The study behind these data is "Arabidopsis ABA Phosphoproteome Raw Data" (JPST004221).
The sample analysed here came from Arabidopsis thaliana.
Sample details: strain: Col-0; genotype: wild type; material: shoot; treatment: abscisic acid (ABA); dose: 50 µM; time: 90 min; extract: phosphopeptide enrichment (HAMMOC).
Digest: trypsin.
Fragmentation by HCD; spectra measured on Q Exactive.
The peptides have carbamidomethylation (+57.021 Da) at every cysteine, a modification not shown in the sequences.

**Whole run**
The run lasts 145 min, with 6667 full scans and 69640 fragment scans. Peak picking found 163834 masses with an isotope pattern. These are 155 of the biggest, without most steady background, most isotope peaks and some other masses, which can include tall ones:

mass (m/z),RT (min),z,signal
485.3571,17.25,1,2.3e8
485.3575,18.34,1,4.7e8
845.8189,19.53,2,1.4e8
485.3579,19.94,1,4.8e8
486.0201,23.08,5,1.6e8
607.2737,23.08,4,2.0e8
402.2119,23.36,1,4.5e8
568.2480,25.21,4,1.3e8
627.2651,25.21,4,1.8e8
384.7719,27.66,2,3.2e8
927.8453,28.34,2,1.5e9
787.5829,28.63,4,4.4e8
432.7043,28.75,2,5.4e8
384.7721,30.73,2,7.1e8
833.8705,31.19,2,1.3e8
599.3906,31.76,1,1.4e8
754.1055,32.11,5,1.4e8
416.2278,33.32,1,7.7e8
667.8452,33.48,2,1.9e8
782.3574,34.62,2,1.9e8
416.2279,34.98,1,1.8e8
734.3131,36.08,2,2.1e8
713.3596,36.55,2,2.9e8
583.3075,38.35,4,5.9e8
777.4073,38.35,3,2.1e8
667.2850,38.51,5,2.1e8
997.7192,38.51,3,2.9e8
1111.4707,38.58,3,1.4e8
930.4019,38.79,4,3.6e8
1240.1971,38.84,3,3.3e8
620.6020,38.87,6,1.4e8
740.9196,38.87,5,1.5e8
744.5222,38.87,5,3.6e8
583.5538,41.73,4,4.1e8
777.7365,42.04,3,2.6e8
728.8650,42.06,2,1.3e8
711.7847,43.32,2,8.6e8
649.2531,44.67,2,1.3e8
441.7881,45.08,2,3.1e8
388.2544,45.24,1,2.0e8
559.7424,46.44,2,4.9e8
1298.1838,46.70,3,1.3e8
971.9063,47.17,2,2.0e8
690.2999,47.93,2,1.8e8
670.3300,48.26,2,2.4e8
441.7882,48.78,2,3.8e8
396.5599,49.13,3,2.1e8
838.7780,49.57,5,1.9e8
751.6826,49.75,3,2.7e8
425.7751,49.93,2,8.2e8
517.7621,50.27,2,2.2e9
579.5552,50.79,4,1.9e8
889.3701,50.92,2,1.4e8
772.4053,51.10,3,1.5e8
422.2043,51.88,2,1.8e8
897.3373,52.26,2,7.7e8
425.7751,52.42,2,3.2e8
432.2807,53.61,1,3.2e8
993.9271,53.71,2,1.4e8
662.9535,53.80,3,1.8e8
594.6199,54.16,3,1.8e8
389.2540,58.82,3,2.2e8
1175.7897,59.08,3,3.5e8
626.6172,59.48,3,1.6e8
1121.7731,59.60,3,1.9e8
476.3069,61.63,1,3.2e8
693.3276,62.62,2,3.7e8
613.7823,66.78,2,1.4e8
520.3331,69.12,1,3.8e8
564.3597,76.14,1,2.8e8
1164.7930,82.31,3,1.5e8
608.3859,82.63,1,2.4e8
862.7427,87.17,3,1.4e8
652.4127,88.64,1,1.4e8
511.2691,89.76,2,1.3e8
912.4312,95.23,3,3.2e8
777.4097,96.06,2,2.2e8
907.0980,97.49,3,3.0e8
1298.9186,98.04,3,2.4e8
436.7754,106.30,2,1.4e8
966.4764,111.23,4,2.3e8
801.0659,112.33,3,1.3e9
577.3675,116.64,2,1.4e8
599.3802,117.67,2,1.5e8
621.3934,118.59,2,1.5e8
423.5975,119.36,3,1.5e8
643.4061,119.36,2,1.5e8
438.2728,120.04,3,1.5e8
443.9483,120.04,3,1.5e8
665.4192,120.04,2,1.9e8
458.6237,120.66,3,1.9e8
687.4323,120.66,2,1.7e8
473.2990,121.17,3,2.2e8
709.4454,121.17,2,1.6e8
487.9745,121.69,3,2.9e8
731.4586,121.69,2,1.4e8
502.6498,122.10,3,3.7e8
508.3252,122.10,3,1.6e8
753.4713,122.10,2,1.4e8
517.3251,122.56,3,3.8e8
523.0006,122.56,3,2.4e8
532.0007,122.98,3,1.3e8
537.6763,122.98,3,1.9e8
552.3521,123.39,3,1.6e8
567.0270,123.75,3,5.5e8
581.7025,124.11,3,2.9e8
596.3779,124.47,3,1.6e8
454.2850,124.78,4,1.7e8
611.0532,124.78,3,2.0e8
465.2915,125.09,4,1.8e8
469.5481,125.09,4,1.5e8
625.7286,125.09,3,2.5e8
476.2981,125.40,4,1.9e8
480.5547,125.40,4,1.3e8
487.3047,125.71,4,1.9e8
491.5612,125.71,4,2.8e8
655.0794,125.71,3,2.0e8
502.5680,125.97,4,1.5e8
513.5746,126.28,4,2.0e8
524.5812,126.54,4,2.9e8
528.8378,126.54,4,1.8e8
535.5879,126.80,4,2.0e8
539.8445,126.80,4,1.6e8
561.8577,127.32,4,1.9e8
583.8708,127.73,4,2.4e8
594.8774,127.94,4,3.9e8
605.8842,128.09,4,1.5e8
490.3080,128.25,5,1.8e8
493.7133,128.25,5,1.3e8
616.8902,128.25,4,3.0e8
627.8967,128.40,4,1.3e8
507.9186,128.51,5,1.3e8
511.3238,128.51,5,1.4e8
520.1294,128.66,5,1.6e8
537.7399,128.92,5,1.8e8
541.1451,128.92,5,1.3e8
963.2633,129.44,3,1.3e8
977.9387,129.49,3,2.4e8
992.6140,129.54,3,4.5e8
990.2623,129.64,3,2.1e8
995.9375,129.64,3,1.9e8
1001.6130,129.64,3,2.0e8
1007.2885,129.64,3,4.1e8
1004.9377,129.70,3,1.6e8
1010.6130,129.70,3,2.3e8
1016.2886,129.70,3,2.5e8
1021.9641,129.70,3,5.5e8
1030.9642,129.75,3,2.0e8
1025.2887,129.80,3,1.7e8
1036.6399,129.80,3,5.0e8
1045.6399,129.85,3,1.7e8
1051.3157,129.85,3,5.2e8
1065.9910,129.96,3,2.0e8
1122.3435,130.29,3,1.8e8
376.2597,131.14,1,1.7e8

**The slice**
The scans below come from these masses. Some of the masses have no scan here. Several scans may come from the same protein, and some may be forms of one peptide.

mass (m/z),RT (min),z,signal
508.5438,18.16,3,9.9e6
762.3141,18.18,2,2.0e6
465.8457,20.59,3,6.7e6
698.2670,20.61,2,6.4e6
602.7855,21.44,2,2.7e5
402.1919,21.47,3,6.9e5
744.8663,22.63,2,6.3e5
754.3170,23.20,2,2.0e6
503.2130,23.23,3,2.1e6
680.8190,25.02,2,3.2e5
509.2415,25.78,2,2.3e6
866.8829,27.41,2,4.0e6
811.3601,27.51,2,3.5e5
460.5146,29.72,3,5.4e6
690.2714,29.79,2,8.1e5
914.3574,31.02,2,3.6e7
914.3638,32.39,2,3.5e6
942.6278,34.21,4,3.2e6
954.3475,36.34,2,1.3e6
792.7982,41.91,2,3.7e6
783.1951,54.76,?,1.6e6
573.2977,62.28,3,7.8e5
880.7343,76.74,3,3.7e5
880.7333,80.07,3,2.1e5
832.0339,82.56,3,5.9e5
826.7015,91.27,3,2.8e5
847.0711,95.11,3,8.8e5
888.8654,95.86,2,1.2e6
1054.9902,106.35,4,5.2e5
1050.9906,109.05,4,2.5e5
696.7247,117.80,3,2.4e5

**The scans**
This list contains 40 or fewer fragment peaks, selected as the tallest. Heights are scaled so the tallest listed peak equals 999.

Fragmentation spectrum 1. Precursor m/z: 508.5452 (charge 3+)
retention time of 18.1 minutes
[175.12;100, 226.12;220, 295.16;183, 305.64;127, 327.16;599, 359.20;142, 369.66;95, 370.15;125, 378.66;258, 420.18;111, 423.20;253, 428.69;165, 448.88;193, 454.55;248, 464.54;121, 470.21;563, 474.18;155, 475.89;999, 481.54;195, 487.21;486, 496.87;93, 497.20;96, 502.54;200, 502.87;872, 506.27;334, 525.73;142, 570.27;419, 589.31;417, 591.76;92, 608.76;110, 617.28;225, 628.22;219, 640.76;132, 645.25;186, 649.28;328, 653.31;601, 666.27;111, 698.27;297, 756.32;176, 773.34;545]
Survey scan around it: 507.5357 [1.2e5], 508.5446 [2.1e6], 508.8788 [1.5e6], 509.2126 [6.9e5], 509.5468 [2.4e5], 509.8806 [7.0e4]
Top candidate: KDDDGNKT(+79.97)FTM(+15.99)R - firm
What each peak is:
ion	m/z
y1+ +R	175.12
y3+ +TM(+15.99)	423.20
y4+ +F	570.27
y8++	525.73
y10++ +DD	640.76
y11++ +D	698.27
b4+	474.18
b6+ +GN	645.25
b7+ +K	773.34
y3-CH4SO+	359.20
y4-CH4SO+	506.27
y5-H3PO4+	653.31
y5-H3PO4++	327.16
y10-H3PO4++	591.76
y11-H3PO4++	649.28
y11-CH4SO++	666.27
b2-H2O+	226.12
b6-NH3+	628.22
b7-NH3+	756.32
b7-NH3++	378.66
b8-H3PO4++	428.69
p-H3PO4+++	475.89
p-CH4SO+++	487.21
p-H2O+++	502.54
p-NH3+++	502.87

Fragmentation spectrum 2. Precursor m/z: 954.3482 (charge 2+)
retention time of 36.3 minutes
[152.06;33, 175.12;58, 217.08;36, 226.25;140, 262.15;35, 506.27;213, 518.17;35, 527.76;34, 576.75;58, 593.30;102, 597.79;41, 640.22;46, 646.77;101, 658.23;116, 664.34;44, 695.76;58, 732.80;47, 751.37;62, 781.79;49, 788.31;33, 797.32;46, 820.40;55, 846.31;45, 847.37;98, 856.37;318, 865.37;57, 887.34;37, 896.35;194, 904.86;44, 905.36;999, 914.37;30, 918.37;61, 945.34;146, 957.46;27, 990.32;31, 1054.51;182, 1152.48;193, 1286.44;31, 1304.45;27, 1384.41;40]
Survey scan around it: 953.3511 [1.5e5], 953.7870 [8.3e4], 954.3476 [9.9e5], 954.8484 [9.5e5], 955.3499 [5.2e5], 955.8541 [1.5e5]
Top candidate: SEEGDGT(+79.97)PHS(+79.97)SASPFSR - good / SEEGDGT(+79.97)PHSS(+79.97)ASPFSR - speculative
Localization is not certain.
What each peak is (top candidate):
ion	m/z
y1+ +R	175.12
y2+ +S	262.15
y4+ +PF	506.27
y5+ +S	593.30
y6+ +A	664.34
y7+ +S	751.37
y8+ +S(+79.97)	918.37
y10+ +PH	1152.48
y10++	576.75
y12++ +GT(+79.97)	695.76
y14++ +GD	781.79
y15++ +E	846.31
b2+ +SE	217.08
b5+ +EGD	518.17
b9+	990.32
y8-H3PO4+	820.40
y9-H3PO4+	957.46
y10-H3PO4+	1054.51
y10-H3PO4++	527.76
y12-H3PO4++	646.77
y14-H3PO4++	732.80
y15-H3PO4++	797.32
b7-H3PO4+	658.23
b13-H3PO4+	1304.45
b13-H2O+	1384.41
p-H3PO4++	905.36
p-H2O++	945.34

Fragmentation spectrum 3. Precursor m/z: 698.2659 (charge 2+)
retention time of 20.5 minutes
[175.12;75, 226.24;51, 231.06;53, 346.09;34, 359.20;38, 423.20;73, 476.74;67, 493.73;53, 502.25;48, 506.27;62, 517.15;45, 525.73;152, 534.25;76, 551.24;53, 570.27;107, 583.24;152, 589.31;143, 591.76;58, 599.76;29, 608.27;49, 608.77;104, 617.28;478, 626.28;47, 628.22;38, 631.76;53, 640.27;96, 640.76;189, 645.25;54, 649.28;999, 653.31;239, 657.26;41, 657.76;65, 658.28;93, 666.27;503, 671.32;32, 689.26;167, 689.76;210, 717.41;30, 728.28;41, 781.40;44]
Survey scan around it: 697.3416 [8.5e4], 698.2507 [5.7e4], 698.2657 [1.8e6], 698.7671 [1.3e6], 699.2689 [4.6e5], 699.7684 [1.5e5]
Relative to scan 1, the neutral mass is about 128.10 Da lighter. Recurring here: that scan's y1+, y3+, y4+ and y8++. Moved by the same mass: scan 1's b4+ to 346.09 (b3+ here), b6+ to 517.15 (b5+ here), b7+ to 645.25 (b6+ here).
Top candidate: DDDGNKT(+79.97)FTM(+15.99)R - firm
What each peak is:
ion	m/z
y1+ +R	175.12
y3+ +TM(+15.99)	423.20
y4+ +F	570.27
y8++	525.73
y9++ +D	583.24
b2+ +DD	231.06
b3+ +D	346.09
b5+ +GN	517.15
b6+ +K	645.25
y3-CH4SO+	359.20
y4-CH4SO+	506.27
y5-H3PO4+	653.31
y6-H3PO4+	781.40
y8-H3PO4++	476.74
y8-CH4SO++	493.73
y9-H3PO4++	534.25
y9-CH4SO++	551.24
y10-H3PO4++	591.76
b6-NH3+	628.22
b7-H3PO4+	728.28
p-H3PO4++	649.28
p-CH4SO++	666.27
p-H2O++	689.26
p-NH3++	689.76

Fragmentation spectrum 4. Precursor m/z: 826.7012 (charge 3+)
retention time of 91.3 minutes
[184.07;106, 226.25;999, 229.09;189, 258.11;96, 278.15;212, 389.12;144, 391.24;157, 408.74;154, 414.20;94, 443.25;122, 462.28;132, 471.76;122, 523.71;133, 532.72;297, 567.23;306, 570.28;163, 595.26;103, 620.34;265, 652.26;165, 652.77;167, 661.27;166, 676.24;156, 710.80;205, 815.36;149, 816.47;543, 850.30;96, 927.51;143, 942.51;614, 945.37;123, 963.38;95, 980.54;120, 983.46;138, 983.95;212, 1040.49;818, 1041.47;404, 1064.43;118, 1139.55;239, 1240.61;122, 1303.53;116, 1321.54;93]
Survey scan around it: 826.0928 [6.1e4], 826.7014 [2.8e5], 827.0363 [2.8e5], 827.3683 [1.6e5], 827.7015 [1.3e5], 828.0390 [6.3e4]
Top candidate: NNCSAESSLTSSTVGS(+79.97)PVSAALMK - firm
What each peak is:
ion	m/z
y2+ +MK	278.15
y3+ +L	391.24
y4+ +A	462.28
y6+ +SA	620.34
y8+ +PV	816.47
y8++	408.74
y9+ +S(+79.97)	983.46
y10+ +G	1040.49
y11+ +V	1139.55
y11++	570.28
y12+ +T	1240.61
b2+ +NN	229.09
b3+ +C	389.12
b6+ +SAE	676.24
b8+ +SS	850.30
b9+ +L	963.38
b10+ +T	1064.43
y9-H3PO4++	443.25
y10-H3PO4+	942.51
y10-H3PO4++	471.76
b9-H2O+	945.37
b13-H2O+	1321.54

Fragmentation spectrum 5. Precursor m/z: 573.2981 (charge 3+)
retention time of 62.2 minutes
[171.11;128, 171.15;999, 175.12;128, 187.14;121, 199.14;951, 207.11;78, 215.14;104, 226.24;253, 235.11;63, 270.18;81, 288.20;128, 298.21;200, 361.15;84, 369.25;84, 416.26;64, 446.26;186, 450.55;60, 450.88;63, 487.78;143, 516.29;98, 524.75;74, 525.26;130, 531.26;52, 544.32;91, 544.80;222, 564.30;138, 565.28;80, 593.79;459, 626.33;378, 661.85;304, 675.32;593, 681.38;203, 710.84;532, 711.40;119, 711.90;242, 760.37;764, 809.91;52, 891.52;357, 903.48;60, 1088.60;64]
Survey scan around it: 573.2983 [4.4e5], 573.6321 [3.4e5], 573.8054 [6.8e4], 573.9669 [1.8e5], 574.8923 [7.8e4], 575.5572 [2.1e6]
Top candidate: VVVAYGGT(+79.97)PIHQQLR - firm
What each peak is:
ion	m/z
y1+ +R	175.12
y2+ +L	288.20
y3+ +Q	416.26
y4+ +Q	544.32
y5+ +H	681.38
y7+ +PI	891.52
y7++	446.26
y9++ +GT(+79.97)	565.28
y10++ +G	593.79
y11++ +Y	675.32
y12++ +A	710.84
y13++ +V	760.37
y14++ +V	809.91
b2+ +VV	199.14
b3+ +V	298.21
b4+ +A	369.25
y8-H3PO4++	487.78
y9-H3PO4++	516.29
y10-H3PO4+	1088.60
y10-H3PO4++	544.80
y11-H3PO4++	626.33
y12-H3PO4++	661.85
a2+	171.15
int VA	171.11
int AY-CO	207.11
int AY	235.11
int VVA	270.18

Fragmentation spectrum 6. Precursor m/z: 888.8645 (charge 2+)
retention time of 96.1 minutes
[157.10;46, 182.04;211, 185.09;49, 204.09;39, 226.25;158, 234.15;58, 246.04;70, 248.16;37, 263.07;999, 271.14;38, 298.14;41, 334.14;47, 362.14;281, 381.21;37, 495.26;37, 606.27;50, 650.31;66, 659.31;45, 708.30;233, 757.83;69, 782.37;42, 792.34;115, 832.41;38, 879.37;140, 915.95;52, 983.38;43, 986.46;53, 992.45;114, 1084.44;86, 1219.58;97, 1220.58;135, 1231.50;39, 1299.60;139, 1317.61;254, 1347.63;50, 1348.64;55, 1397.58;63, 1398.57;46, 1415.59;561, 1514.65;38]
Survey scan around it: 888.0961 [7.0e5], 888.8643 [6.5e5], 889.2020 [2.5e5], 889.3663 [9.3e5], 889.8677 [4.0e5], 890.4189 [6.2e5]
Top candidate: DM(+15.99)VPSFTSSS(+79.97)FNFSK - speculative / DM(+15.99)VPSFTSS(+79.97)SFNFSK - speculative / DM(+15.99)VPSFTS(+79.97)SSFNFSK - speculative
Localization is not certain.
What each peak is (top candidate):
ion	m/z
y2+ +SK	234.15
y3+ +F	381.21
y4+ +N	495.26
y8+	983.38
y9+ +T	1084.44
y10+ +F	1231.50
y12+ +PS	1415.59
y12++	708.30
y13+ +V	1514.65
y13++	757.83
b2+ +DM(+15.99)	263.07
b3+ +V	362.14
y9-H3PO4+	986.46
y12-H3PO4+	1317.61
y12-H2O+	1397.58
y12-NH3+	1398.57
y12-H3PO4++	659.31
b3-CH4SO+	298.14
a3+	334.14
int PS	185.09
Probable co-eluting peptide: GVNPDEAVAYGAAVQGGILSGEGGDETK (3+, m/z 887.76): b2+ 157.10, y2+ 248.16, b3+ 271.14, y6+ 606.27, b8+ 782.37, y8+ 792.34, y9+ 879.37, y10+ 992.45, y13+ 1219.58, y14+ 1347.63

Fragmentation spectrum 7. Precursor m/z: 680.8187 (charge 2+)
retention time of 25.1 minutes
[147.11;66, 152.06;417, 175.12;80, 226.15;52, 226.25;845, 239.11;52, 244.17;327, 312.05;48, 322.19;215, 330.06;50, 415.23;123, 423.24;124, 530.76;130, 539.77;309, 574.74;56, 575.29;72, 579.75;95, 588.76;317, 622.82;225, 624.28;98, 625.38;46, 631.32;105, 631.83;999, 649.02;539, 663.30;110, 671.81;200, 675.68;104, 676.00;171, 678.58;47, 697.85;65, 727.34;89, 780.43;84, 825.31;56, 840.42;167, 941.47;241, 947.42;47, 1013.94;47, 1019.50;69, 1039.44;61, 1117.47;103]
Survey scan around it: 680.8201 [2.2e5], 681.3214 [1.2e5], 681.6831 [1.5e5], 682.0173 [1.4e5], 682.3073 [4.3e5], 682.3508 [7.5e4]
Top candidate: LAHTLS(+79.97)QDGNPK - firm
What each peak is:
ion	m/z
y1+ +K	147.11
y2+ +P	244.17
y4+ +GN	415.23
y7+ +S(+79.97)QD	825.31
y9+ +TL	1039.44
y10++ +H	588.76
y11++ +A	624.28
b3+ +LAH	322.19
b4+ +T	423.24
b10+	1117.47
y2-H2O+	226.15
y7-H3PO4+	727.34
y8-H3PO4+	840.42
y9-H3PO4+	941.47
y10-H3PO4++	539.77
y10-H2O++	579.75
y11-H3PO4++	575.29
b10-H3PO4+	1019.50
p-H3PO4++	631.83
p-H2O++	671.81
int HT	239.11

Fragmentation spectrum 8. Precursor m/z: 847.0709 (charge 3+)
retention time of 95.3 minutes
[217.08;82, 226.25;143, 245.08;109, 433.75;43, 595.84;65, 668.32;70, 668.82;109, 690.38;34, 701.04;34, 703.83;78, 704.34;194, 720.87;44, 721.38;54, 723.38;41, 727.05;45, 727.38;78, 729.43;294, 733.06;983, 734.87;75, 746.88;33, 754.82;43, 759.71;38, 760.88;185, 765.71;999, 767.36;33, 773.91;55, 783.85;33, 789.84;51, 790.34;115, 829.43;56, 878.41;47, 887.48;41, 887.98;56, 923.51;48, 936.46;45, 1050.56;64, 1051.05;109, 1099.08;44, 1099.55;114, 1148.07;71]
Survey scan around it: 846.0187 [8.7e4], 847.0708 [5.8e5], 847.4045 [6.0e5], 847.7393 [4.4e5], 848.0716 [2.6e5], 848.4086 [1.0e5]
Top candidate: DEPPTQVQTWS(+79.97)GPLGHPITGVSR - fair / DEPPTQVQT(+79.97)WSGPLGHPITGVSR - speculative
Localization is not certain.
What each peak is (top candidate):
ion	m/z
y7+	729.43
y8++ +H	433.75
y9+ +G	923.51
y12++ +GPL	595.84
y17++	936.46
y20++ +PTQ	1099.55
y21++ +P	1148.07
y21+++	765.71
b2+ +DE	245.08
b7+	767.36
y14-H3PO4++	723.38
y15-H3PO4++	773.91
y16-NH3++	878.41
y17-H3PO4++	887.48
y20-H3PO4++	1050.56
y21-H3PO4++	1099.08
a2+	217.08
y17-H3PO4++ isotope	887.98
y20-H3PO4++ isotope	1051.05

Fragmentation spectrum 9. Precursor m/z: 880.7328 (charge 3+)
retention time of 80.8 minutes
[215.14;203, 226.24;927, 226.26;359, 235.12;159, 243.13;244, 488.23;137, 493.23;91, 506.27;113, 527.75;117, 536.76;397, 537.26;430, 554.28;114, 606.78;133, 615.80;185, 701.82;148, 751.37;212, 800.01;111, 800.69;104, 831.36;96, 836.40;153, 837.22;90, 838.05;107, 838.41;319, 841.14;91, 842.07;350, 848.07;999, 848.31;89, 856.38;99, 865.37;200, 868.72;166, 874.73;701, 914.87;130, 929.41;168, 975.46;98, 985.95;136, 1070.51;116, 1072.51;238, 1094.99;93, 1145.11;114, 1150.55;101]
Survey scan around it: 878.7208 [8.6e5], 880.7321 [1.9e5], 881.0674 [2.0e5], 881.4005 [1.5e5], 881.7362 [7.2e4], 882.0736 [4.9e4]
Top candidate: ELLSELKS(+79.97)EEGDGTPHSSASPFSR - good
What each peak is:
ion	m/z
y4+	506.27
y7+ +SAS	751.37
y8+ +S	838.41
y9+ +H	975.46
y9++	488.23
y10+ +P	1072.51
y10++	536.76
y12++ +GT	615.80
y14++ +GD	701.82
b2+ +EL	243.13
y10-H2O++	527.75
y12-H2O++	606.78
y17-H3PO4++	865.37
y22-H3PO4++	1150.55
b5-H2O+	554.28
a2+	215.14
p-H3PO4+++	848.07
p-H2O+++	874.73
int PH	235.12
y10++ isotope	537.26

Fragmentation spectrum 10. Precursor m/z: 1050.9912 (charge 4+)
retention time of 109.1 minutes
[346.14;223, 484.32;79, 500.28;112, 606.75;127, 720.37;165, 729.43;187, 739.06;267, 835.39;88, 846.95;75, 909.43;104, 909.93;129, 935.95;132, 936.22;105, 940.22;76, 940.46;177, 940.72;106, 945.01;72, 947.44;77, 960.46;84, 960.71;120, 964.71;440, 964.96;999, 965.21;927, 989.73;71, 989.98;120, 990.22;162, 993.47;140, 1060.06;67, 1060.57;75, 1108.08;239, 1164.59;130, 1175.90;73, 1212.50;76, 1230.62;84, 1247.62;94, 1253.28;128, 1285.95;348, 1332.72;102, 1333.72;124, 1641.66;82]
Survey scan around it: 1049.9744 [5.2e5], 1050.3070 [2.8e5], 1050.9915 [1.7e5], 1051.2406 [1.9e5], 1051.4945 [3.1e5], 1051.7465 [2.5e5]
Top candidate: DMVPSFTS(+79.97)SSFNFSKDEPPTQVQTWSGPLGHPITGVSR - speculative / DMVPSFTSS(+79.97)SFNFSKDEPPTQVQTWSGPLGHPITGVSR - speculative / DMVPSFTSSS(+79.97)FNFSKDEPPTQVQTWSGPLGHPITGVSR - speculative / DMVPSFTSSSFNFS(+79.97)KDEPPTQVQTWSGPLGHPITGVSR - speculative
Localization is not certain.
What each peak is (top candidate):
ion	m/z
y7+	729.43
y16++	846.95
y21++	1108.08
y21+++	739.06
y35+++	1285.95
y35++++	964.71
b3+ +DMV	346.14
y35++++ isotope	964.96
y35++++ 2nd isotope	965.21

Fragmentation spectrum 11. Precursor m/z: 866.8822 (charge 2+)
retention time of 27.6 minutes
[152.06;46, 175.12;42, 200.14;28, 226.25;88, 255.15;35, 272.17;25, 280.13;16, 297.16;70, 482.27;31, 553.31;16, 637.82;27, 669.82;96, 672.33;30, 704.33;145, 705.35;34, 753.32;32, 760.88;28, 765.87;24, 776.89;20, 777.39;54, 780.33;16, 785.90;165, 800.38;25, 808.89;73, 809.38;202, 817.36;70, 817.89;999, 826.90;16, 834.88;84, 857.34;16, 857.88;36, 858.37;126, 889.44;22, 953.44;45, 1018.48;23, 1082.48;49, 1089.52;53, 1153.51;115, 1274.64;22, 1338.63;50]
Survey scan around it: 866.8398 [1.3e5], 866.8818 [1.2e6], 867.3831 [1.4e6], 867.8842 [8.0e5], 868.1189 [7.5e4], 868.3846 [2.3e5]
Top candidate: NLS(+79.97)GKAETM(+15.99)STNVER - firm
What each peak is:
ion	m/z
y1+ +R	175.12
y6+	705.35
y8+ +TM(+15.99)	953.44
y9+ +E	1082.48
y10+ +A	1153.51
y12+ +GK	1338.63
y12++	669.82
y13++ +S(+79.97)	753.32
b7+	780.33
y8-CH4SO+	889.44
y9-CH4SO+	1018.48
y10-CH4SO+	1089.52
y12-CH4SO+	1274.64
y12-CH4SO++	637.82
y13-H3PO4++	704.33
y14-H3PO4++	760.88
b3-H3PO4+	297.16
b5-H3PO4+	482.27
b6-H3PO4+	553.31
a2+	200.14
p-H3PO4++	817.89
p-CH4SO++	834.88
p-H2O++	857.88
p-NH3++	858.37

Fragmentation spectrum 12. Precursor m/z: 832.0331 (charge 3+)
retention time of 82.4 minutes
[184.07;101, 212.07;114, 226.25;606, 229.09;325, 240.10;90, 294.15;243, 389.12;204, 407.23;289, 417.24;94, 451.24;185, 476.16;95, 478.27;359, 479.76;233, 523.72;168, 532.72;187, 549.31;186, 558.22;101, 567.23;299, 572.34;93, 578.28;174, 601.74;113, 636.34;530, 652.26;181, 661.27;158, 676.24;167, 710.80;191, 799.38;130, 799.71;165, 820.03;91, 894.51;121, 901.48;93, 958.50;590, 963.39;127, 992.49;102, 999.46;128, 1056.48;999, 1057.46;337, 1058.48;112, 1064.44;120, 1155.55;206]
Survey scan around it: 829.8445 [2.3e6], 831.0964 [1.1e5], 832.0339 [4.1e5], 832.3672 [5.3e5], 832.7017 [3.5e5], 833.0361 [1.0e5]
Against scan 4, this peptide measures about 16.00 Da heavier. The peaks in common include that scan's b2+, b3+, b6+, b9+ and b10+. Moved by the same mass: scan 4's y2+ to 294.15, y3+ to 407.23, y4+ to 478.27, y6+ to 636.34, y9+ to 999.46.
Top candidate: NNCSAESSLTSSTVGS(+79.97)PVSAALM(+15.99)K - firm
What each peak is:
ion	m/z
y2+ +M(+15.99)K	294.15
y3+ +L	407.23
y4+ +A	478.27
y5+ +A	549.31
y6+ +S	636.34
y9+ +S(+79.97)PV	999.46
y10+ +G	1056.48
y11+ +V	1155.55
y11++	578.28
b2+ +NN	229.09
b3+ +C	389.12
b4+ +S	476.16
b6+ +AE	676.24
b9+ +SSL	963.39
b10+ +T	1064.44
y6-CH4SO+	572.34
y9-H3PO4+	901.48
y9-H3PO4++	451.24
y10-H3PO4+	958.50
y10-CH4SO+	992.49
y10-H3PO4++	479.76
b2-NH3+	212.07

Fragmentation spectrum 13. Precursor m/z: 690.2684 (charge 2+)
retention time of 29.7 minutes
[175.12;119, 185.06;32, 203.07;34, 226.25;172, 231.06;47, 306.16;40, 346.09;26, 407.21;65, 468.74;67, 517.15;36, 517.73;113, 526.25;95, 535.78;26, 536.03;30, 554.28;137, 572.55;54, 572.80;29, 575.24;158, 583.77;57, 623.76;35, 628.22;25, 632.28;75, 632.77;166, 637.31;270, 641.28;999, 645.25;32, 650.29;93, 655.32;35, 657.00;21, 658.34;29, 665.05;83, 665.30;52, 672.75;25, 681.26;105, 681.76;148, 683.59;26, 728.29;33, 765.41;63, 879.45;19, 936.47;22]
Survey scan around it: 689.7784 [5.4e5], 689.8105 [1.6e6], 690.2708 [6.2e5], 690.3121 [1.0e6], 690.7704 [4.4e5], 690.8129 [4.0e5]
Against scan 3, this peptide measures about 15.99 Da lighter. Shared peaks include scan 3's b2+, b3+, b5+, b6+ and y1+. Moved by the same mass, divided by the ion's charge: that scan's y3+ to 407.21, y4+ to 554.28, y8++ to 517.73, y9++ to 575.24.
Top candidate: DDDGNKT(+79.97)FTMR - firm
What each peak is:
ion	m/z
y1+ +R	175.12
y2+ +M	306.16
y3+ +T	407.21
y4+ +F	554.28
y8++	517.73
y9++ +D	575.24
b2+ +DD	231.06
b3+ +D	346.09
b5+ +GN	517.15
b6+ +K	645.25
y5-H3PO4+	637.31
y6-H3PO4+	765.41
y7-H3PO4+	879.45
y8-H3PO4+	936.47
y8-H3PO4++	468.74
y9-H3PO4++	526.25
y10-H3PO4++	583.77
b6-NH3+	628.22
b7-H3PO4+	728.29
a2+	203.07
p-H3PO4++	641.28
p-H2O++	681.26
p-NH3++	681.76

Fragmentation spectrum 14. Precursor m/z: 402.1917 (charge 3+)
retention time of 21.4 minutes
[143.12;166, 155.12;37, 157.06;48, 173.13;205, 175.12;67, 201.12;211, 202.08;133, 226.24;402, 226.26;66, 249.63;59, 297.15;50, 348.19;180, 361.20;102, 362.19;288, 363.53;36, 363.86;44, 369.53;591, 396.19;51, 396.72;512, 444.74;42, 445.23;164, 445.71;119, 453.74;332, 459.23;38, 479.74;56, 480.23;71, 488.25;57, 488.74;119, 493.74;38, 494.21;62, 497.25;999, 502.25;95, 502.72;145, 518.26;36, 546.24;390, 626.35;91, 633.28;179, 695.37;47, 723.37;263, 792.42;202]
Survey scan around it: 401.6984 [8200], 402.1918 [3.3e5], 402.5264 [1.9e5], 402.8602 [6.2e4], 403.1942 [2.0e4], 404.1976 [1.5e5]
Top candidate: LSNPS(+79.97)KHWR - firm
What each peak is:
ion	m/z
y1+ +R	175.12
y2+ +W	361.20
y3++ +H	249.63
y4+ +K	626.35
y6++ +PS(+79.97)	445.71
y7++ +N	502.72
y8++ +S	546.24
b2+ +LS	201.12
y5-H3PO4+	695.37
y5-H3PO4++	348.19
y6-H3PO4+	792.42
y6-H3PO4++	396.72
y7-H3PO4++	453.74
y7-NH3++	494.21
y8-H3PO4++	497.25
b3-H2O+	297.15
a2+	173.13
p-H3PO4+++	369.53
p-H2O+++	396.19
int SN	202.08

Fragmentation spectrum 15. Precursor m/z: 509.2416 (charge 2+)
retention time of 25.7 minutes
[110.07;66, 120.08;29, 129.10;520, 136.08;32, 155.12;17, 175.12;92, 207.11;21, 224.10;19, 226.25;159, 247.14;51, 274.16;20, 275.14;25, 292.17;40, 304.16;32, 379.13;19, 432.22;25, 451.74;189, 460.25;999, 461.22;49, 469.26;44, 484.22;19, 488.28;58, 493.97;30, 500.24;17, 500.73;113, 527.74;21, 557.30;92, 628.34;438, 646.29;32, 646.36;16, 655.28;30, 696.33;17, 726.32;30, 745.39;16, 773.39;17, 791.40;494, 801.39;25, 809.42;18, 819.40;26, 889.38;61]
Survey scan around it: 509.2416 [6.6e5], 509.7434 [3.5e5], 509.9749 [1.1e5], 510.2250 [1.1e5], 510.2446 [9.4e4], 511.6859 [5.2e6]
Top candidate: KYAS(+79.97)AIER - firm
What each peak is:
ion	m/z
y1+ +R	175.12
y2+ +E	304.16
y4+ +AI	488.28
y5+ +S(+79.97)	655.28
y6+ +A	726.32
y7+ +Y	889.38
b2+ +KY	292.17
y5-H3PO4+	557.30
y6-H3PO4+	628.34
y7-H3PO4+	791.40
b2-H2O+	274.16
b2-NH3+	275.14
b4-H3PO4+	432.22
b7-H3PO4+	745.39
p-H3PO4++	460.25
p-H2O++	500.24
p-NH3++	500.73
Imm-Y	136.08

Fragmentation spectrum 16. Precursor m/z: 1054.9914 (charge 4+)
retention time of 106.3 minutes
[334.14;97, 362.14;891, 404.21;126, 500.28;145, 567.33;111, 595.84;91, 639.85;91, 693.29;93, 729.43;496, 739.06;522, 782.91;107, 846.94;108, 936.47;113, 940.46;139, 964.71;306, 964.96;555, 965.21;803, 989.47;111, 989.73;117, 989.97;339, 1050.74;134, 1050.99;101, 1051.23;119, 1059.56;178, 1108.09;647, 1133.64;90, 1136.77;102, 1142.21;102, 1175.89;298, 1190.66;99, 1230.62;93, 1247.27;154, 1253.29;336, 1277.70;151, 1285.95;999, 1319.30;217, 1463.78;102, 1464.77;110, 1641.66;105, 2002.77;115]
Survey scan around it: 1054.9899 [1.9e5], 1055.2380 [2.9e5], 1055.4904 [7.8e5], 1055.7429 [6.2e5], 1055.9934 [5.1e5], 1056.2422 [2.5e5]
Top candidate: DM(+15.99)VPSFTSS(+79.97)SFNFSKDEPPTQVQTWSGPLGHPITGVSR - speculative / DM(+15.99)VPSFTSSS(+79.97)FNFSKDEPPTQVQTWSGPLGHPITGVSR - speculative / DM(+15.99)VPSFTSSSFNFS(+79.97)KDEPPTQVQTWSGPLGHPITGVSR - speculative / DM(+15.99)VPSFTS(+79.97)SSFNFSKDEPPTQVQTWSGPLGHPITGVSR - speculative
Localization is not certain.
What each peak is (top candidate):
ion	m/z
y7+	729.43
y11+	1133.64
y11++	567.33
y12+ +G	1190.66
y12++	595.84
y13+ +S	1277.70
y14+ +W	1463.78
y15++ +T	782.91
y16++ +Q	846.94
y20++	1059.56
y21++ +P	1108.09
y21+++	739.06
y35+++	1285.95
y35++++	964.71
y36++++ +V	989.47
b3+ +DM(+15.99)V	362.14
b6+ +PSF	693.29
b17+	2002.77
a3+	334.14
p-NH3++++	1050.74
y35++++ isotope	964.96
y35++++ 2nd isotope	965.21
y36++++ isotope	989.73
y36++++ 2nd isotope	989.97
p-NH3++++ isotope	1050.99

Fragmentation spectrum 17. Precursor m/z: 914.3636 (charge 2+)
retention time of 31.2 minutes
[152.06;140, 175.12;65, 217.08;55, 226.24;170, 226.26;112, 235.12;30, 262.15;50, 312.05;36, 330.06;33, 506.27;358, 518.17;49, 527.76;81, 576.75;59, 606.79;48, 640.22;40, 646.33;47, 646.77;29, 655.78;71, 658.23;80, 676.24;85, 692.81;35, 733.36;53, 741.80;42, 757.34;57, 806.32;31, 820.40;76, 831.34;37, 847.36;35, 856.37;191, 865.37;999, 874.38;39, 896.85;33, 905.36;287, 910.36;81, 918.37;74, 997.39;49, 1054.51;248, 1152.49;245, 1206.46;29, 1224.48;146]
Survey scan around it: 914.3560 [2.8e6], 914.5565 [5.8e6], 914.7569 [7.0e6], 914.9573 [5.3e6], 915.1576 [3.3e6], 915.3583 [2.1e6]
Against scan 2, the neutral mass is about 79.97 Da lighter. The peaks in common include that scan's b2+, b5+, y1+, y2+, y4+, y8+, y10+ and y10++. Shifted by that mass, divided by the ion's charge: scan 2's b9+ to 910.36, y12++ to 655.78, y14++ to 741.80, y15++ to 806.32.
Top candidate: SEEGDGTPHSSAS(+79.97)PFSR - firm
What each peak is:
ion	m/z
y1+ +R	175.12
y2+ +S	262.15
y4+ +PF	506.27
y7+ +SAS(+79.97)	831.34
y8+ +S	918.37
y10+ +PH	1152.49
y10++	576.75
y12++ +GT	655.78
y14++ +GD	741.80
y15++ +E	806.32
b2+ +SE	217.08
b5+ +EGD	518.17
b7+ +GT	676.24
b9+ +PH	910.36
b10+ +S	997.39
y6-H3PO4+	646.33
y7-H3PO4+	733.36
y8-H3PO4+	820.40
y10-H3PO4+	1054.51
y10-H3PO4++	527.76
y12-H3PO4++	606.79
y12-H2O++	646.77
y14-H3PO4++	692.81
y15-H3PO4++	757.34
b7-H2O+	658.23
b13-H3PO4+	1224.48
p-H3PO4++	865.37
p-H2O++	905.36
int PH	235.12

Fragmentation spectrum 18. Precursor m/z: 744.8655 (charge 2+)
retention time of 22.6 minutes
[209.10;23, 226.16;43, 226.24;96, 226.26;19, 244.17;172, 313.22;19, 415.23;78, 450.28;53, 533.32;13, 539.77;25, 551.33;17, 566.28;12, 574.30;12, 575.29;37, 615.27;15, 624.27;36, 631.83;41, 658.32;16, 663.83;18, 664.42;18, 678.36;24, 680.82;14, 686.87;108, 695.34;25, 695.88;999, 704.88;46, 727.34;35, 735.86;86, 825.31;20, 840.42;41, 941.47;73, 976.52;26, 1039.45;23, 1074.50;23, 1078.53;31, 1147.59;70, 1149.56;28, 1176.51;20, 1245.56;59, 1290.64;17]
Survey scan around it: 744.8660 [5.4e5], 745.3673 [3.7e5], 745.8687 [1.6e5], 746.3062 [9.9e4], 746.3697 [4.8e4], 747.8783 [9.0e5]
Compared with scan 7, the neutral mass is about 128.09 Da heavier. Shared peaks include that scan's y2+, y4+, y7+, y9+ and y11++. Moved by the same mass: that scan's b3+ to 450.28 (b4+ here), b4+ to 551.33 (b5+ here), b10+ to 1245.56 (b11+ here).
Top candidate: KLAHTLS(+79.97)QDGNPK - firm
What each peak is:
ion	m/z
y2+ +PK	244.17
y4+ +GN	415.23
y6+ +QD	658.32
y7+ +S(+79.97)	825.31
y9+ +TL	1039.45
y10+ +H	1176.51
y11++ +A	624.27
y12++ +L	680.82
b3+ +KLA	313.22
b4+ +H	450.28
b5+ +T	551.33
b6+ +L	664.42
b9+ +S(+79.97)QD	1074.50
b11+ +GN	1245.56
y2-H2O+	226.16
y7-H3PO4+	727.34
y8-H3PO4+	840.42
y10-H3PO4+	1078.53
y10-H3PO4++	539.77
y11-H3PO4+	1149.56
y11-H3PO4++	575.29
y11-H2O++	615.27
y12-H3PO4++	631.83
b5-H2O+	533.32
b8-H2O+	941.47
b9-H3PO4+	976.52
b11-H3PO4+	1147.59
b11-H3PO4++	574.30
p-H3PO4++	695.88
p-H2O++	735.86
int AH	209.10

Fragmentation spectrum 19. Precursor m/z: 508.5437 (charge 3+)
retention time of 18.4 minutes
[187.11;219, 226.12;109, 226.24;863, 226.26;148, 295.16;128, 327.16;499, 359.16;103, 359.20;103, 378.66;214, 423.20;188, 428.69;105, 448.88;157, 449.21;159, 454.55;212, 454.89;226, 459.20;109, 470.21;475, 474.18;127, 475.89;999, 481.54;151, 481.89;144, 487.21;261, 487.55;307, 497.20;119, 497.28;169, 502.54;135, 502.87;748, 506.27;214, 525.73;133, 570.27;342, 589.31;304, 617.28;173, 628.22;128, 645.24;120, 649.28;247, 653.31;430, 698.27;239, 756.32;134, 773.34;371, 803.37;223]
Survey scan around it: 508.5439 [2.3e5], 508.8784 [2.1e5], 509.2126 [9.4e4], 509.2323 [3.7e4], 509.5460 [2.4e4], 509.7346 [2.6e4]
Same precursor as scan 1 and at about the same time. The peaks in common include scan 1's b4+, b6+, b7+, y3+, y4+, y8++ and y11++.
Top candidate: KDDDGNKT(+79.97)FTM(+15.99)R - firm
What each peak is:
ion	m/z
y3+ +TM(+15.99)R	423.20
y4+ +F	570.27
y8++	525.73
y11++ +DDD	698.27
b3+ +KDD	359.16
b4+ +D	474.18
b6+ +GN	645.24
b7+ +K	773.34
y3-CH4SO+	359.20
y4-CH4SO+	506.27
y5-H3PO4+	653.31
y5-H3PO4++	327.16
y11-H3PO4++	649.28
b2-H2O+	226.12
b6-NH3+	628.22
b7-NH3+	756.32
b7-NH3++	378.66
b8-H3PO4++	428.69
p-H3PO4+++	475.89
p-CH4SO+++	487.21
p-H2O+++	502.54
p-NH3+++	502.87
p-CH4SO+++ isotope	487.55

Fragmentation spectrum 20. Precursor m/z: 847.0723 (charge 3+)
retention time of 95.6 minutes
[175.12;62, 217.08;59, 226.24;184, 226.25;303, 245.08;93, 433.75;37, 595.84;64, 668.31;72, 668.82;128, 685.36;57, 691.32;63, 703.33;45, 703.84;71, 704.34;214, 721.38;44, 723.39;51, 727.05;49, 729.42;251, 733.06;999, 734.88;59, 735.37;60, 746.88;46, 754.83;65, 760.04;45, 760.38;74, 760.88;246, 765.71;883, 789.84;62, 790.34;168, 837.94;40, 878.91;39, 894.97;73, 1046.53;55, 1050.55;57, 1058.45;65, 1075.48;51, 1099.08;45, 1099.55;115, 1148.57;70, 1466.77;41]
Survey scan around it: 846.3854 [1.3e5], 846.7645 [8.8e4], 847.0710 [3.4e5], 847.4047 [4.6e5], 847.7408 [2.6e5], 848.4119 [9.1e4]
Top candidate: DEPPTQVQTWS(+79.97)GPLGHPITGVSR - good
What each peak is:
ion	m/z
y1+ +R	175.12
y7+	729.42
y8++ +H	433.75
y12++	595.84
y21+++	765.71
b2+ +DE	245.08
y14-H3PO4++	723.39
y16-H3PO4++	837.94
y20-H3PO4++	1050.55
y21-H3PO4++	1099.08
a2+	217.08

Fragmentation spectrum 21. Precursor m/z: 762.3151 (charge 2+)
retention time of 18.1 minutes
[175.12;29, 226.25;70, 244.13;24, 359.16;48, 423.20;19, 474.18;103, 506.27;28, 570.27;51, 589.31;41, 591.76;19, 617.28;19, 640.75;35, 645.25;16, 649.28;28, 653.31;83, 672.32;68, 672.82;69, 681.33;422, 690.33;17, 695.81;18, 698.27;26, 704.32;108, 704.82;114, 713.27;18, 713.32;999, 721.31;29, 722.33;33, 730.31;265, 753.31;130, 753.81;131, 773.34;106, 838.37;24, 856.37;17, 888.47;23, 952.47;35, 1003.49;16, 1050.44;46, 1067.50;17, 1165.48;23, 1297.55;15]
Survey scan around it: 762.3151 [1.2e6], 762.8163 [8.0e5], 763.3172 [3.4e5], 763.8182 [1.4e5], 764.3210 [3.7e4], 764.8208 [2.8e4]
The same neutral mass as scan 1, at another charge and at about the same time. Shared peaks include scan 1's b4+, b6+, b7+, y1+, y3+, y4+, y10++ and y11++.
Top candidate: KDDDGNKT(+79.97)FTM(+15.99)R - firm
What each peak is:
ion	m/z
y1+ +R	175.12
y3+ +TM(+15.99)	423.20
y4+ +F	570.27
y8+	1050.44
y9+ +D	1165.48
y10++ +D	640.75
y11++ +D	698.27
b2+ +KD	244.13
b3+ +D	359.16
b4+ +D	474.18
b6+ +GN	645.25
b7+ +K	773.34
y4-CH4SO+	506.27
y5-H3PO4+	653.31
y8-H3PO4+	952.47
y9-H3PO4+	1067.50
y10-H3PO4++	591.76
y11-H3PO4+	1297.55
y11-H3PO4++	649.28
b8-H3PO4+	856.37
p-H3PO4++	713.32
p-CH4SO++	730.31
p-H2O++	753.31
p-NH3++	753.81

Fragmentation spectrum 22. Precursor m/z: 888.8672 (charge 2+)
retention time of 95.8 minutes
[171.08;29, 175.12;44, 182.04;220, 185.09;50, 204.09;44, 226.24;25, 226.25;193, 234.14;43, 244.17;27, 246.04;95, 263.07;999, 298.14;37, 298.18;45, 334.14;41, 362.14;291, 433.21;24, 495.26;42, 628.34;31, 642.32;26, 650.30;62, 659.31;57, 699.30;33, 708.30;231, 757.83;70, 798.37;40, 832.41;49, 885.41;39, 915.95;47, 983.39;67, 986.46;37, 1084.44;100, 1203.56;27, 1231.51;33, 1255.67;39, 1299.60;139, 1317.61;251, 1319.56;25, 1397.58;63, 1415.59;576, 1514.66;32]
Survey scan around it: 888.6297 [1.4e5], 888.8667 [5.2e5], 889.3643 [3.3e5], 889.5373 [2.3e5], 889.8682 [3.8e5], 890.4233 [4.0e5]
Top candidate: DM(+15.99)VPSFTSS(+79.97)SFNFSK - tentative / DM(+15.99)VPSFTSSS(+79.97)FNFSK - tentative / DM(+15.99)VPSFTS(+79.97)SSFNFSK - speculative
Localization is not certain.
What each peak is (top candidate):
ion	m/z
y2+ +SK	234.14
y4+ +NF	495.26
y5+ +F	642.32
y8+ +SS(+79.97)S	983.39
y9+ +T	1084.44
y10+ +F	1231.51
y12+ +PS	1415.59
y12++	708.30
y13+ +V	1514.66
y13++	757.83
b2+ +DM(+15.99)	263.07
b3+ +V	362.14
y8-H3PO4+	885.41
y9-H3PO4+	986.46
y12-H3PO4+	1317.61
y12-H2O+	1397.58
y12-H3PO4++	659.31
y12-H2O++	699.30
b3-CH4SO+	298.14
a3+	334.14
int PS	185.09
int PSFT	433.21

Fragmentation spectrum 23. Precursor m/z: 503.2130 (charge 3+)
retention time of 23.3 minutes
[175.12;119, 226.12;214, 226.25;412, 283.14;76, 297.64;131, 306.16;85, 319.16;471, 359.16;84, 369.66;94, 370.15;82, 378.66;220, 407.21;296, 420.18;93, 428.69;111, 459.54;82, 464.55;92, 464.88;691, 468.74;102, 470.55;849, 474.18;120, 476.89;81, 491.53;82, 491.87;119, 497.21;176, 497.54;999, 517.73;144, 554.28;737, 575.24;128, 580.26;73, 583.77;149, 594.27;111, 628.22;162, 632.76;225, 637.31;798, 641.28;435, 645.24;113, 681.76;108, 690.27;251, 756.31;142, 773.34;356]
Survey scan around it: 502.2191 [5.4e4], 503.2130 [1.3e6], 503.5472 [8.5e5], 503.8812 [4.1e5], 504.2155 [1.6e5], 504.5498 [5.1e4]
Against scan 19, this peptide measures about 15.99 Da lighter. Shared peaks include scan 19's b3+, b4+, b6+ and b7+. Shifted by that mass, divided by the ion's charge: that scan's y3+ to 407.21, y4+ to 554.28, y8++ to 517.73, y11++ to 690.27.
Top candidate: KDDDGNKT(+79.97)FTMR - firm
What each peak is:
ion	m/z
y1+ +R	175.12
y2+ +M	306.16
y3+ +T	407.21
y4+ +F	554.28
y8++	517.73
y9++ +D	575.24
y11++ +DD	690.27
b3+ +KDD	359.16
b4+ +D	474.18
b6+ +GN	645.24
b7+ +K	773.34
y5-H3PO4+	637.31
y5-H3PO4++	319.16
y8-H3PO4++	468.74
y10-H3PO4++	583.77
y11-H3PO4++	641.28
y11-NH3++	681.76
b2-H2O+	226.12
b6-NH3+	628.22
b7-NH3+	756.31
b7-NH3++	378.66
b8-H3PO4++	428.69
p-H3PO4+++	470.55
p-H2O+++	497.21
p-NH3+++	497.54

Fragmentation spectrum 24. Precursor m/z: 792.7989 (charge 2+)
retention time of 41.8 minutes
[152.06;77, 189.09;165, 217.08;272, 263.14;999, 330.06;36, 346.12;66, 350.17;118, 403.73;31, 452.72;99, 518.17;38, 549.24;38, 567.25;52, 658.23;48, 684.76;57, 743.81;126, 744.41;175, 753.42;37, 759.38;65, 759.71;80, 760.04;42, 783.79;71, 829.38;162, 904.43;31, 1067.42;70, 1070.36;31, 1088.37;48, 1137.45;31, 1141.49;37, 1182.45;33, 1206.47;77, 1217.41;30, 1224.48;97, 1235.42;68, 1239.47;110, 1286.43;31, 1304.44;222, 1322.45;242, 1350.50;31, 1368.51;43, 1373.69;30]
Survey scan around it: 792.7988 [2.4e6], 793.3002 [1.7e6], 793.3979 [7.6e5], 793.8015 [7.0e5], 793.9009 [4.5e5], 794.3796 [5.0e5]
Against scan 17, the neutral mass is about 243.13 Da lighter. Recurring here: scan 17's b2+ and b5+. Moved by the same mass, divided by the ion's charge: scan 17's y4+ to 263.14 (y2+ here), y15++ to 684.76 (y13++ here).
Top candidate: SEEGDGT(+79.97)PHSSASPF - firm
What each peak is:
ion	m/z
y2+ +PF	263.14
y3+ +S	350.17
y8+	829.38
y10+ +GT(+79.97)	1067.42
y11+ +D	1182.45
y12+ +G	1239.47
y13+ +E	1368.51
y13++	684.76
b2+ +SE	217.08
b3+ +E	346.12
b5+ +GD	518.17
b12+	1235.42
b13+ +S	1322.45
y12-H3PO4+	1141.49
y13-H2O+	1350.50
b7-H3PO4+	658.23
b12-H3PO4+	1137.45
b12-H2O+	1217.41
b13-H3PO4+	1224.48
b13-H2O+	1304.44
a2+	189.09
p-H3PO4++	743.81
p-H2O++	783.79
int PHSSAS	567.25

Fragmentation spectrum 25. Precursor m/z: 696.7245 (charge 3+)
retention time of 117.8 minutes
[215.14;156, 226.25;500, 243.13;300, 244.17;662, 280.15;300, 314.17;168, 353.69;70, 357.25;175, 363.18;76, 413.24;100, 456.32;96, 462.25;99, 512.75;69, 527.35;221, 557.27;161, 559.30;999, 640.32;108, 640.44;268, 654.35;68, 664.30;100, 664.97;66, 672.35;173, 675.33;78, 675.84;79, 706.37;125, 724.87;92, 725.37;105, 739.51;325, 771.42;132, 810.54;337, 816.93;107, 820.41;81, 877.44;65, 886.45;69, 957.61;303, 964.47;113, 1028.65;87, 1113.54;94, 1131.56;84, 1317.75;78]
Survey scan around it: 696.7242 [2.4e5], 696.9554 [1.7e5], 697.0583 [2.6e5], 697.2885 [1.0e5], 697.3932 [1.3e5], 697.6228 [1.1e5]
Top candidate: IEAVTSAVDSSAFAVLAVIPK - firm
What each peak is:
ion	m/z
y2+ +PK	244.17
y3+ +I	357.25
y4+ +V	456.32
y5+ +A	527.35
y6+ +L	640.44
y7+ +V	739.51
y8+ +A	810.54
y9+ +F	957.61
y10+ +A	1028.65
y13+ +DSS	1317.75
b2+ +IE	243.13
b3+ +A	314.17
b4+ +V	413.24
b7+ +TSA	672.35
b8+ +V	771.42
b9+ +D	886.45
b12+ +SSA	1131.56
b7-H2O+	654.35
b12-H2O+	1113.54
a2+	215.14

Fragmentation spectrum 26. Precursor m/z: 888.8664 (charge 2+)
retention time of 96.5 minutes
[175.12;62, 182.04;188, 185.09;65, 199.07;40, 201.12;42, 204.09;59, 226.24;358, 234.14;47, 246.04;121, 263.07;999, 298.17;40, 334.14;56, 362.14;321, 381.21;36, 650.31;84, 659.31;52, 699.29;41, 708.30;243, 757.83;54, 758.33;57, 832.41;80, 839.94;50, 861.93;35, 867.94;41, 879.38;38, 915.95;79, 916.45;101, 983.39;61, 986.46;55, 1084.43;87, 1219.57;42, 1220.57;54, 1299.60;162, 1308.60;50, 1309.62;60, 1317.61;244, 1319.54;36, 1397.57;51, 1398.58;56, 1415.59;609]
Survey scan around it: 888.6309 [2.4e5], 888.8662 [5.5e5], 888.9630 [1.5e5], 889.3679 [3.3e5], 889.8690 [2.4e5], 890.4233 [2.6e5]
Top candidate: DM(+15.99)VPSFTSSS(+79.97)FNFSK - tentative / DM(+15.99)VPSFTSS(+79.97)SFNFSK - speculative / DM(+15.99)VPSFTS(+79.97)SSFNFSK - speculative
Localization is not certain.
What each peak is (top candidate):
ion	m/z
y2+ +SK	234.14
y3+ +F	381.21
y8+	983.39
y9+ +T	1084.43
y12+ +PSF	1415.59
y12++	708.30
y13++ +V	757.83
b2+ +DM(+15.99)	263.07
b3+ +V	362.14
y9-H3PO4+	986.46
y11-H3PO4+	1220.57
y12-H3PO4+	1317.61
y12-H2O+	1397.57
y12-NH3+	1398.58
y12-H3PO4++	659.31
y12-H2O++	699.29
b2-CH4SO+	199.07
a3+	334.14
int PS	185.09
y13++ isotope	758.33

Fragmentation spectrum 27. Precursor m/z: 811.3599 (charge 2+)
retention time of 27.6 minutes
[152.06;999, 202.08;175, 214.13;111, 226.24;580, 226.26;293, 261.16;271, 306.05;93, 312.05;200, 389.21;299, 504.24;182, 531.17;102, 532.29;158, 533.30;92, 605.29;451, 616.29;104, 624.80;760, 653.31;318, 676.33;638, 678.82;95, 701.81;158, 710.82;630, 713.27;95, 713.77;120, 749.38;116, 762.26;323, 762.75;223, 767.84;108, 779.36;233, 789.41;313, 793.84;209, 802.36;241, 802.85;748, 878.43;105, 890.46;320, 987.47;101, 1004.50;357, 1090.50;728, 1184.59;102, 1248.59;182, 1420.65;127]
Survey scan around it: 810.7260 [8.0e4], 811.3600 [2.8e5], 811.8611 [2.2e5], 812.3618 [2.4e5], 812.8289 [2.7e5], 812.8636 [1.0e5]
Top candidate: SNN(+0.98)GPM(+15.99)NTLATDGANK - firm
What each peak is:
ion	m/z
y2+ +NK	261.16
y4+ +GA	389.21
y5+ +D	504.24
y6+ +T	605.29
y7+ +A	676.33
y8+ +L	789.41
y9+ +T	890.46
y10+ +N	1004.50
y12+ +PM(+15.99)	1248.59
y12++	624.80
y13++ +G	653.31
y14++ +N(+0.98)	710.82
y15++ +N	767.84
b2+ +SN	202.08
y10-NH3+	987.47
y12-CH4SO+	1184.59
y12-NH3++	616.29
y14-CH4SO++	678.82
y14-H2O++	701.81
p-CH4SO++	779.36
p-H2O++	802.36
p-NH3++	802.85

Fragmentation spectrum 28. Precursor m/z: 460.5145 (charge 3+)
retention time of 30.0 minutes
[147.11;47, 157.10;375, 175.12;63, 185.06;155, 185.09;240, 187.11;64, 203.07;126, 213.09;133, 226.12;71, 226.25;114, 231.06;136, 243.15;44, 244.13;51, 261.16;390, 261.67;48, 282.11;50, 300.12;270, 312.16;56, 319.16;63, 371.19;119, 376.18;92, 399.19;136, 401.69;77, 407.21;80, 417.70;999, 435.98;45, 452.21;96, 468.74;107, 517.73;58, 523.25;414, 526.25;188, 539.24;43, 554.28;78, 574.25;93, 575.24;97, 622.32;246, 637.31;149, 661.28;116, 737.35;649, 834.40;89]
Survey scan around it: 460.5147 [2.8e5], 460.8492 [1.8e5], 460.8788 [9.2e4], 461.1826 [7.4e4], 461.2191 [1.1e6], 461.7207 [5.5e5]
Same neutral mass as scan 13, at another charge and at about the same time. Recurring here: that scan's b2+, y1+, y3+, y4+, y8++ and y9++.
Top candidate: DDDGNKT(+79.97)FTMR - firm
What each peak is:
ion	m/z
y1+ +R	175.12
y3+ +TM	407.21
y4+ +F	554.28
y8++	517.73
y9++ +D	575.24
b2+ +DD	231.06
y5-H3PO4+	637.31
y5-H3PO4++	319.16
y8-H3PO4++	468.74
y9-H3PO4++	526.25
a2+	203.07
Probable co-eluting peptide: SPDVFDNK (2+, m/z 461.22): y1+ 147.11, b2+ 185.09, y2+ 261.16, b3+ 300.12, y3+ 376.18, b4+ 399.19, y4+ 523.25, y5+ 622.32, b6+ 661.28, y6+ 737.35, y7+ 834.40

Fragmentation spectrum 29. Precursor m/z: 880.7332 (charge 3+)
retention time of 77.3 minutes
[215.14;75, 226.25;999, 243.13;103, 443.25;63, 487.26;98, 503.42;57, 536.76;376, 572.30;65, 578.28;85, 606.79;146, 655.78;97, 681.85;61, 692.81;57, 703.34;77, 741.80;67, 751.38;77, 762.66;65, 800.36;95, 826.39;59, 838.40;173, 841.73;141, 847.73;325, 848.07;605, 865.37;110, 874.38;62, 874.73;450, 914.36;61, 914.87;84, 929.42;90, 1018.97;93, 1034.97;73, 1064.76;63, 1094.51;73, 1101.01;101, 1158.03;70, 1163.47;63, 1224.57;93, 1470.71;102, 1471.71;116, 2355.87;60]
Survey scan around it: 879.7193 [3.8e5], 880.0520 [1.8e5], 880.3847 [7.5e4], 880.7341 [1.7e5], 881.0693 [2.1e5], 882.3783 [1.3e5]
Same precursor as scan 9, but 3 min earlier. A modification may sit on another residue here, which would move the fragments between the two sites. The peaks in common include that scan's b2+, y7+, y8+ and y10++.
Top candidate: ELLSELKSEEGDGT(+79.97)PHSSASPFSR - firm
What each peak is:
ion	m/z
y7+	751.38
y8+ +S	838.40
y10++ +PH	536.76
y12++ +GT(+79.97)	655.78
y14++ +GD	741.80
y17++ +SEE	914.36
y19++ +LK	1034.97
b2+ +EL	243.13
b4+ +LS	443.25
b5+ +E	572.30
y11-H3PO4++	578.28
y12-H3PO4++	606.79
y14-H3PO4++	692.81
y17-H3PO4++	865.37
y18-H3PO4++	929.42
b14-H3PO4+	1470.71
b20-H3PO4++	1018.97
a2+	215.14
p-H3PO4+++	848.07
p-H2O+++	874.73
b14-H3PO4+ isotope	1471.71

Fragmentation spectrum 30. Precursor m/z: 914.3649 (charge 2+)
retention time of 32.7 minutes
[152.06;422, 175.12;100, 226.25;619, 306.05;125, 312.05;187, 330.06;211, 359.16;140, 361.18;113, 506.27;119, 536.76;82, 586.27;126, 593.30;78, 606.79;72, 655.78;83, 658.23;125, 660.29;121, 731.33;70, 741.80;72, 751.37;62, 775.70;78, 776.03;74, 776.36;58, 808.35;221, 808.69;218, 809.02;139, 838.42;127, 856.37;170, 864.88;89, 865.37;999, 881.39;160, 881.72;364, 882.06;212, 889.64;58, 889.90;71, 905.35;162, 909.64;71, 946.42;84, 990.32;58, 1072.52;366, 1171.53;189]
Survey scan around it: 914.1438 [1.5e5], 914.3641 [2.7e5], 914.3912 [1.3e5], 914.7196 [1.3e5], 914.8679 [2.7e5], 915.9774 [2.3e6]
The same precursor as scan 17, but 2 min later. A modification may sit on another residue here, which would move the fragments between the two sites. Recurring here: that scan's y1+, y4+, y12++ and y14++.
Top candidate: SEEGDGT(+79.97)PHSSASPFSR - firm
What each peak is:
ion	m/z
y1+ +R	175.12
y4+ +PFS	506.27
y5+ +S	593.30
y7+ +SA	751.37
y10+ +PHS	1072.52
y10++	536.76
y12++ +GT(+79.97)	655.78
y14++ +GD	741.80
b9+	990.32
y12-H3PO4++	606.79
b7-H3PO4+	658.23
p-H3PO4++	865.37
p-H2O++	905.35

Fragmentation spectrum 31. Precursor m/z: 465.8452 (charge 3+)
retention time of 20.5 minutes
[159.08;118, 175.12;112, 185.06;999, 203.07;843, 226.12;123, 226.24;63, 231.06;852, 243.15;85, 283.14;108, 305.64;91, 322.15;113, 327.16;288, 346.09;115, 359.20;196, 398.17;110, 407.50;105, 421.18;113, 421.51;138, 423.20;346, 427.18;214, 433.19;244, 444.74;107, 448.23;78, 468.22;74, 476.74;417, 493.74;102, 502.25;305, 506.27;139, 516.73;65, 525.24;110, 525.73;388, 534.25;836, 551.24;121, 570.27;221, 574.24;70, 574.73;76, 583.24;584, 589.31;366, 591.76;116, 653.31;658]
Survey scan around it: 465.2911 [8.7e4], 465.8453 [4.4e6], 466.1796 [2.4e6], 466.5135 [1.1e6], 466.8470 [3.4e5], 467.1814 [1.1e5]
Same neutral mass as scan 3, in a different charge state and at about the same time. Recurring here: that scan's b2+, b3+, y1+, y3+, y4+, y8++ and y9++.
Top candidate: DDDGNKT(+79.97)FTM(+15.99)R - firm
What each peak is:
ion	m/z
y1+ +R	175.12
y2+ +M(+15.99)	322.15
y3+ +T	423.20
y4+ +F	570.27
y8++	525.73
y9++ +D	583.24
b2+ +DD	231.06
b3+ +D	346.09
y3-CH4SO+	359.20
y4-CH4SO+	506.27
y5-H3PO4+	653.31
y5-H3PO4++	327.16
y7-H3PO4++	448.23
y8-H3PO4++	476.74
y9-H3PO4++	534.25
y9-CH4SO++	551.24
y9-H2O++	574.24
y9-NH3++	574.73
y10-H3PO4++	591.76
a2+	203.07
p-H3PO4+++	433.19
int NK	243.15

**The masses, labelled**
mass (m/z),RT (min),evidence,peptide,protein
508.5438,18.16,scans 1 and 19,KDDDGNKT(+79.97)FTM(+15.99)R,HLB1
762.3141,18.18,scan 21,KDDDGNKT(+79.97)FTM(+15.99)R,HLB1
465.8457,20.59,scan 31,DDDGNKT(+79.97)FTM(+15.99)R,HLB1
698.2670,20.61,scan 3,DDDGNKT(+79.97)FTM(+15.99)R,HLB1
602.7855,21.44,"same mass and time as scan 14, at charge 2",LSNPS(+79.97)KHWR,At1g54610
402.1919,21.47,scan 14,LSNPS(+79.97)KHWR,At1g54610
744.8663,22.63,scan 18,KLAHTLS(+79.97)QDGNPK,PEX5
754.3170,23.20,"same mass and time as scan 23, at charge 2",KDDDGNKT(+79.97)FTMR,HLB1
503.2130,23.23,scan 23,KDDDGNKT(+79.97)FTMR,HLB1
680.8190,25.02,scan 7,LAHTLS(+79.97)QDGNPK,PEX5
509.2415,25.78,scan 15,KYAS(+79.97)AIER,HLB1
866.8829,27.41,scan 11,NLS(+79.97)GKAETM(+15.99)STNVER,HLB1
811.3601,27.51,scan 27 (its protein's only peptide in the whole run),SNN(+0.98)GPM(+15.99)NTLATDGANK,FLA1 (rests on one peptide)
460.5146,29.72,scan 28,DDDGNKT(+79.97)FTMR,HLB1
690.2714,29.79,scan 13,DDDGNKT(+79.97)FTMR,HLB1
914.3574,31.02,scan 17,SEEGDGTPHSSAS(+79.97)PFSR,HLB1
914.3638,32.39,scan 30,SEEGDGT(+79.97)PHSSASPFSR,HLB1
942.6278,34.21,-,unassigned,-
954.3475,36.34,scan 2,SEEGDGT(+79.97)PHS(+79.97)SASPFSR (site uncertain),HLB1
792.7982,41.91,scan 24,SEEGDGT(+79.97)PHSSASPF,HLB1
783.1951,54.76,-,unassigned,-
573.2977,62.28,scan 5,VVVAYGGT(+79.97)PIHQQLR,RH11
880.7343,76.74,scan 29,ELLSELKSEEGDGT(+79.97)PHSSASPFSR,HLB1
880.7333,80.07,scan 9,ELLSELKS(+79.97)EEGDGTPHSSASPFSR,HLB1
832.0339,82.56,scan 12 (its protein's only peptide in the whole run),NNCSAESSLTSSTVGS(+79.97)PVSAALM(+15.99)K,PHL3 (rests on one peptide)
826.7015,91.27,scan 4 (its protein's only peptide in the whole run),NNCSAESSLTSSTVGS(+79.97)PVSAALMK,PHL3 (rests on one peptide)
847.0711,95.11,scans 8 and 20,DEPPTQVQTWS(+79.97)GPLGHPITGVSR,At1g54610
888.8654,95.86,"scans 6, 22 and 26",DM(+15.99)VPSFTSS(+79.97)SFNFSK (site uncertain),At1g54610
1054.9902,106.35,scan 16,DM(+15.99)VPSFTSS(+79.97)SFNFSKDEPPTQVQTWSGPLGHPITGVSR (only a guess),"At1g54610, if the peptide is right"
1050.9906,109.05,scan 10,DMVPSFTS(+79.97)SSFNFSKDEPPTQVQTWSGPLGHPITGVSR (only a guess),"At1g54610, if the peptide is right"
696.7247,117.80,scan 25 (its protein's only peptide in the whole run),IEAVTSAVDSSAFAVLAVIPK,WD repeat-containing protein 75 second beta-propeller domain-containing protein (A0A178VYC6) (rests on one peptide)

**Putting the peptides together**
- Scans 1, 2, 3, 9, 11, 13, 15, 17, 19, 21, 23, 24, 28, 29, 30 and 31: 7 peptides of Protein HLB1 (HLB1, Q9FHY8). These scans cover residues 137-172, 211-218 and 477-491 of its 565 residues.
- Scans 6, 8, 14, 20, 22 and 26: 3 peptides of Probable serine/threonine-protein kinase At1g54610 (At1g54610, Q9ZVM9). These scans cover residues 79-87 and 518-555 of its 572 residues. Scans 10 and 16 may belong here too.
- Scans 7 and 18: 2 peptides of Peroxisome biogenesis protein 5 (PEX5, Q9FMA3). These scans cover residues 302-314 of its 728 residues.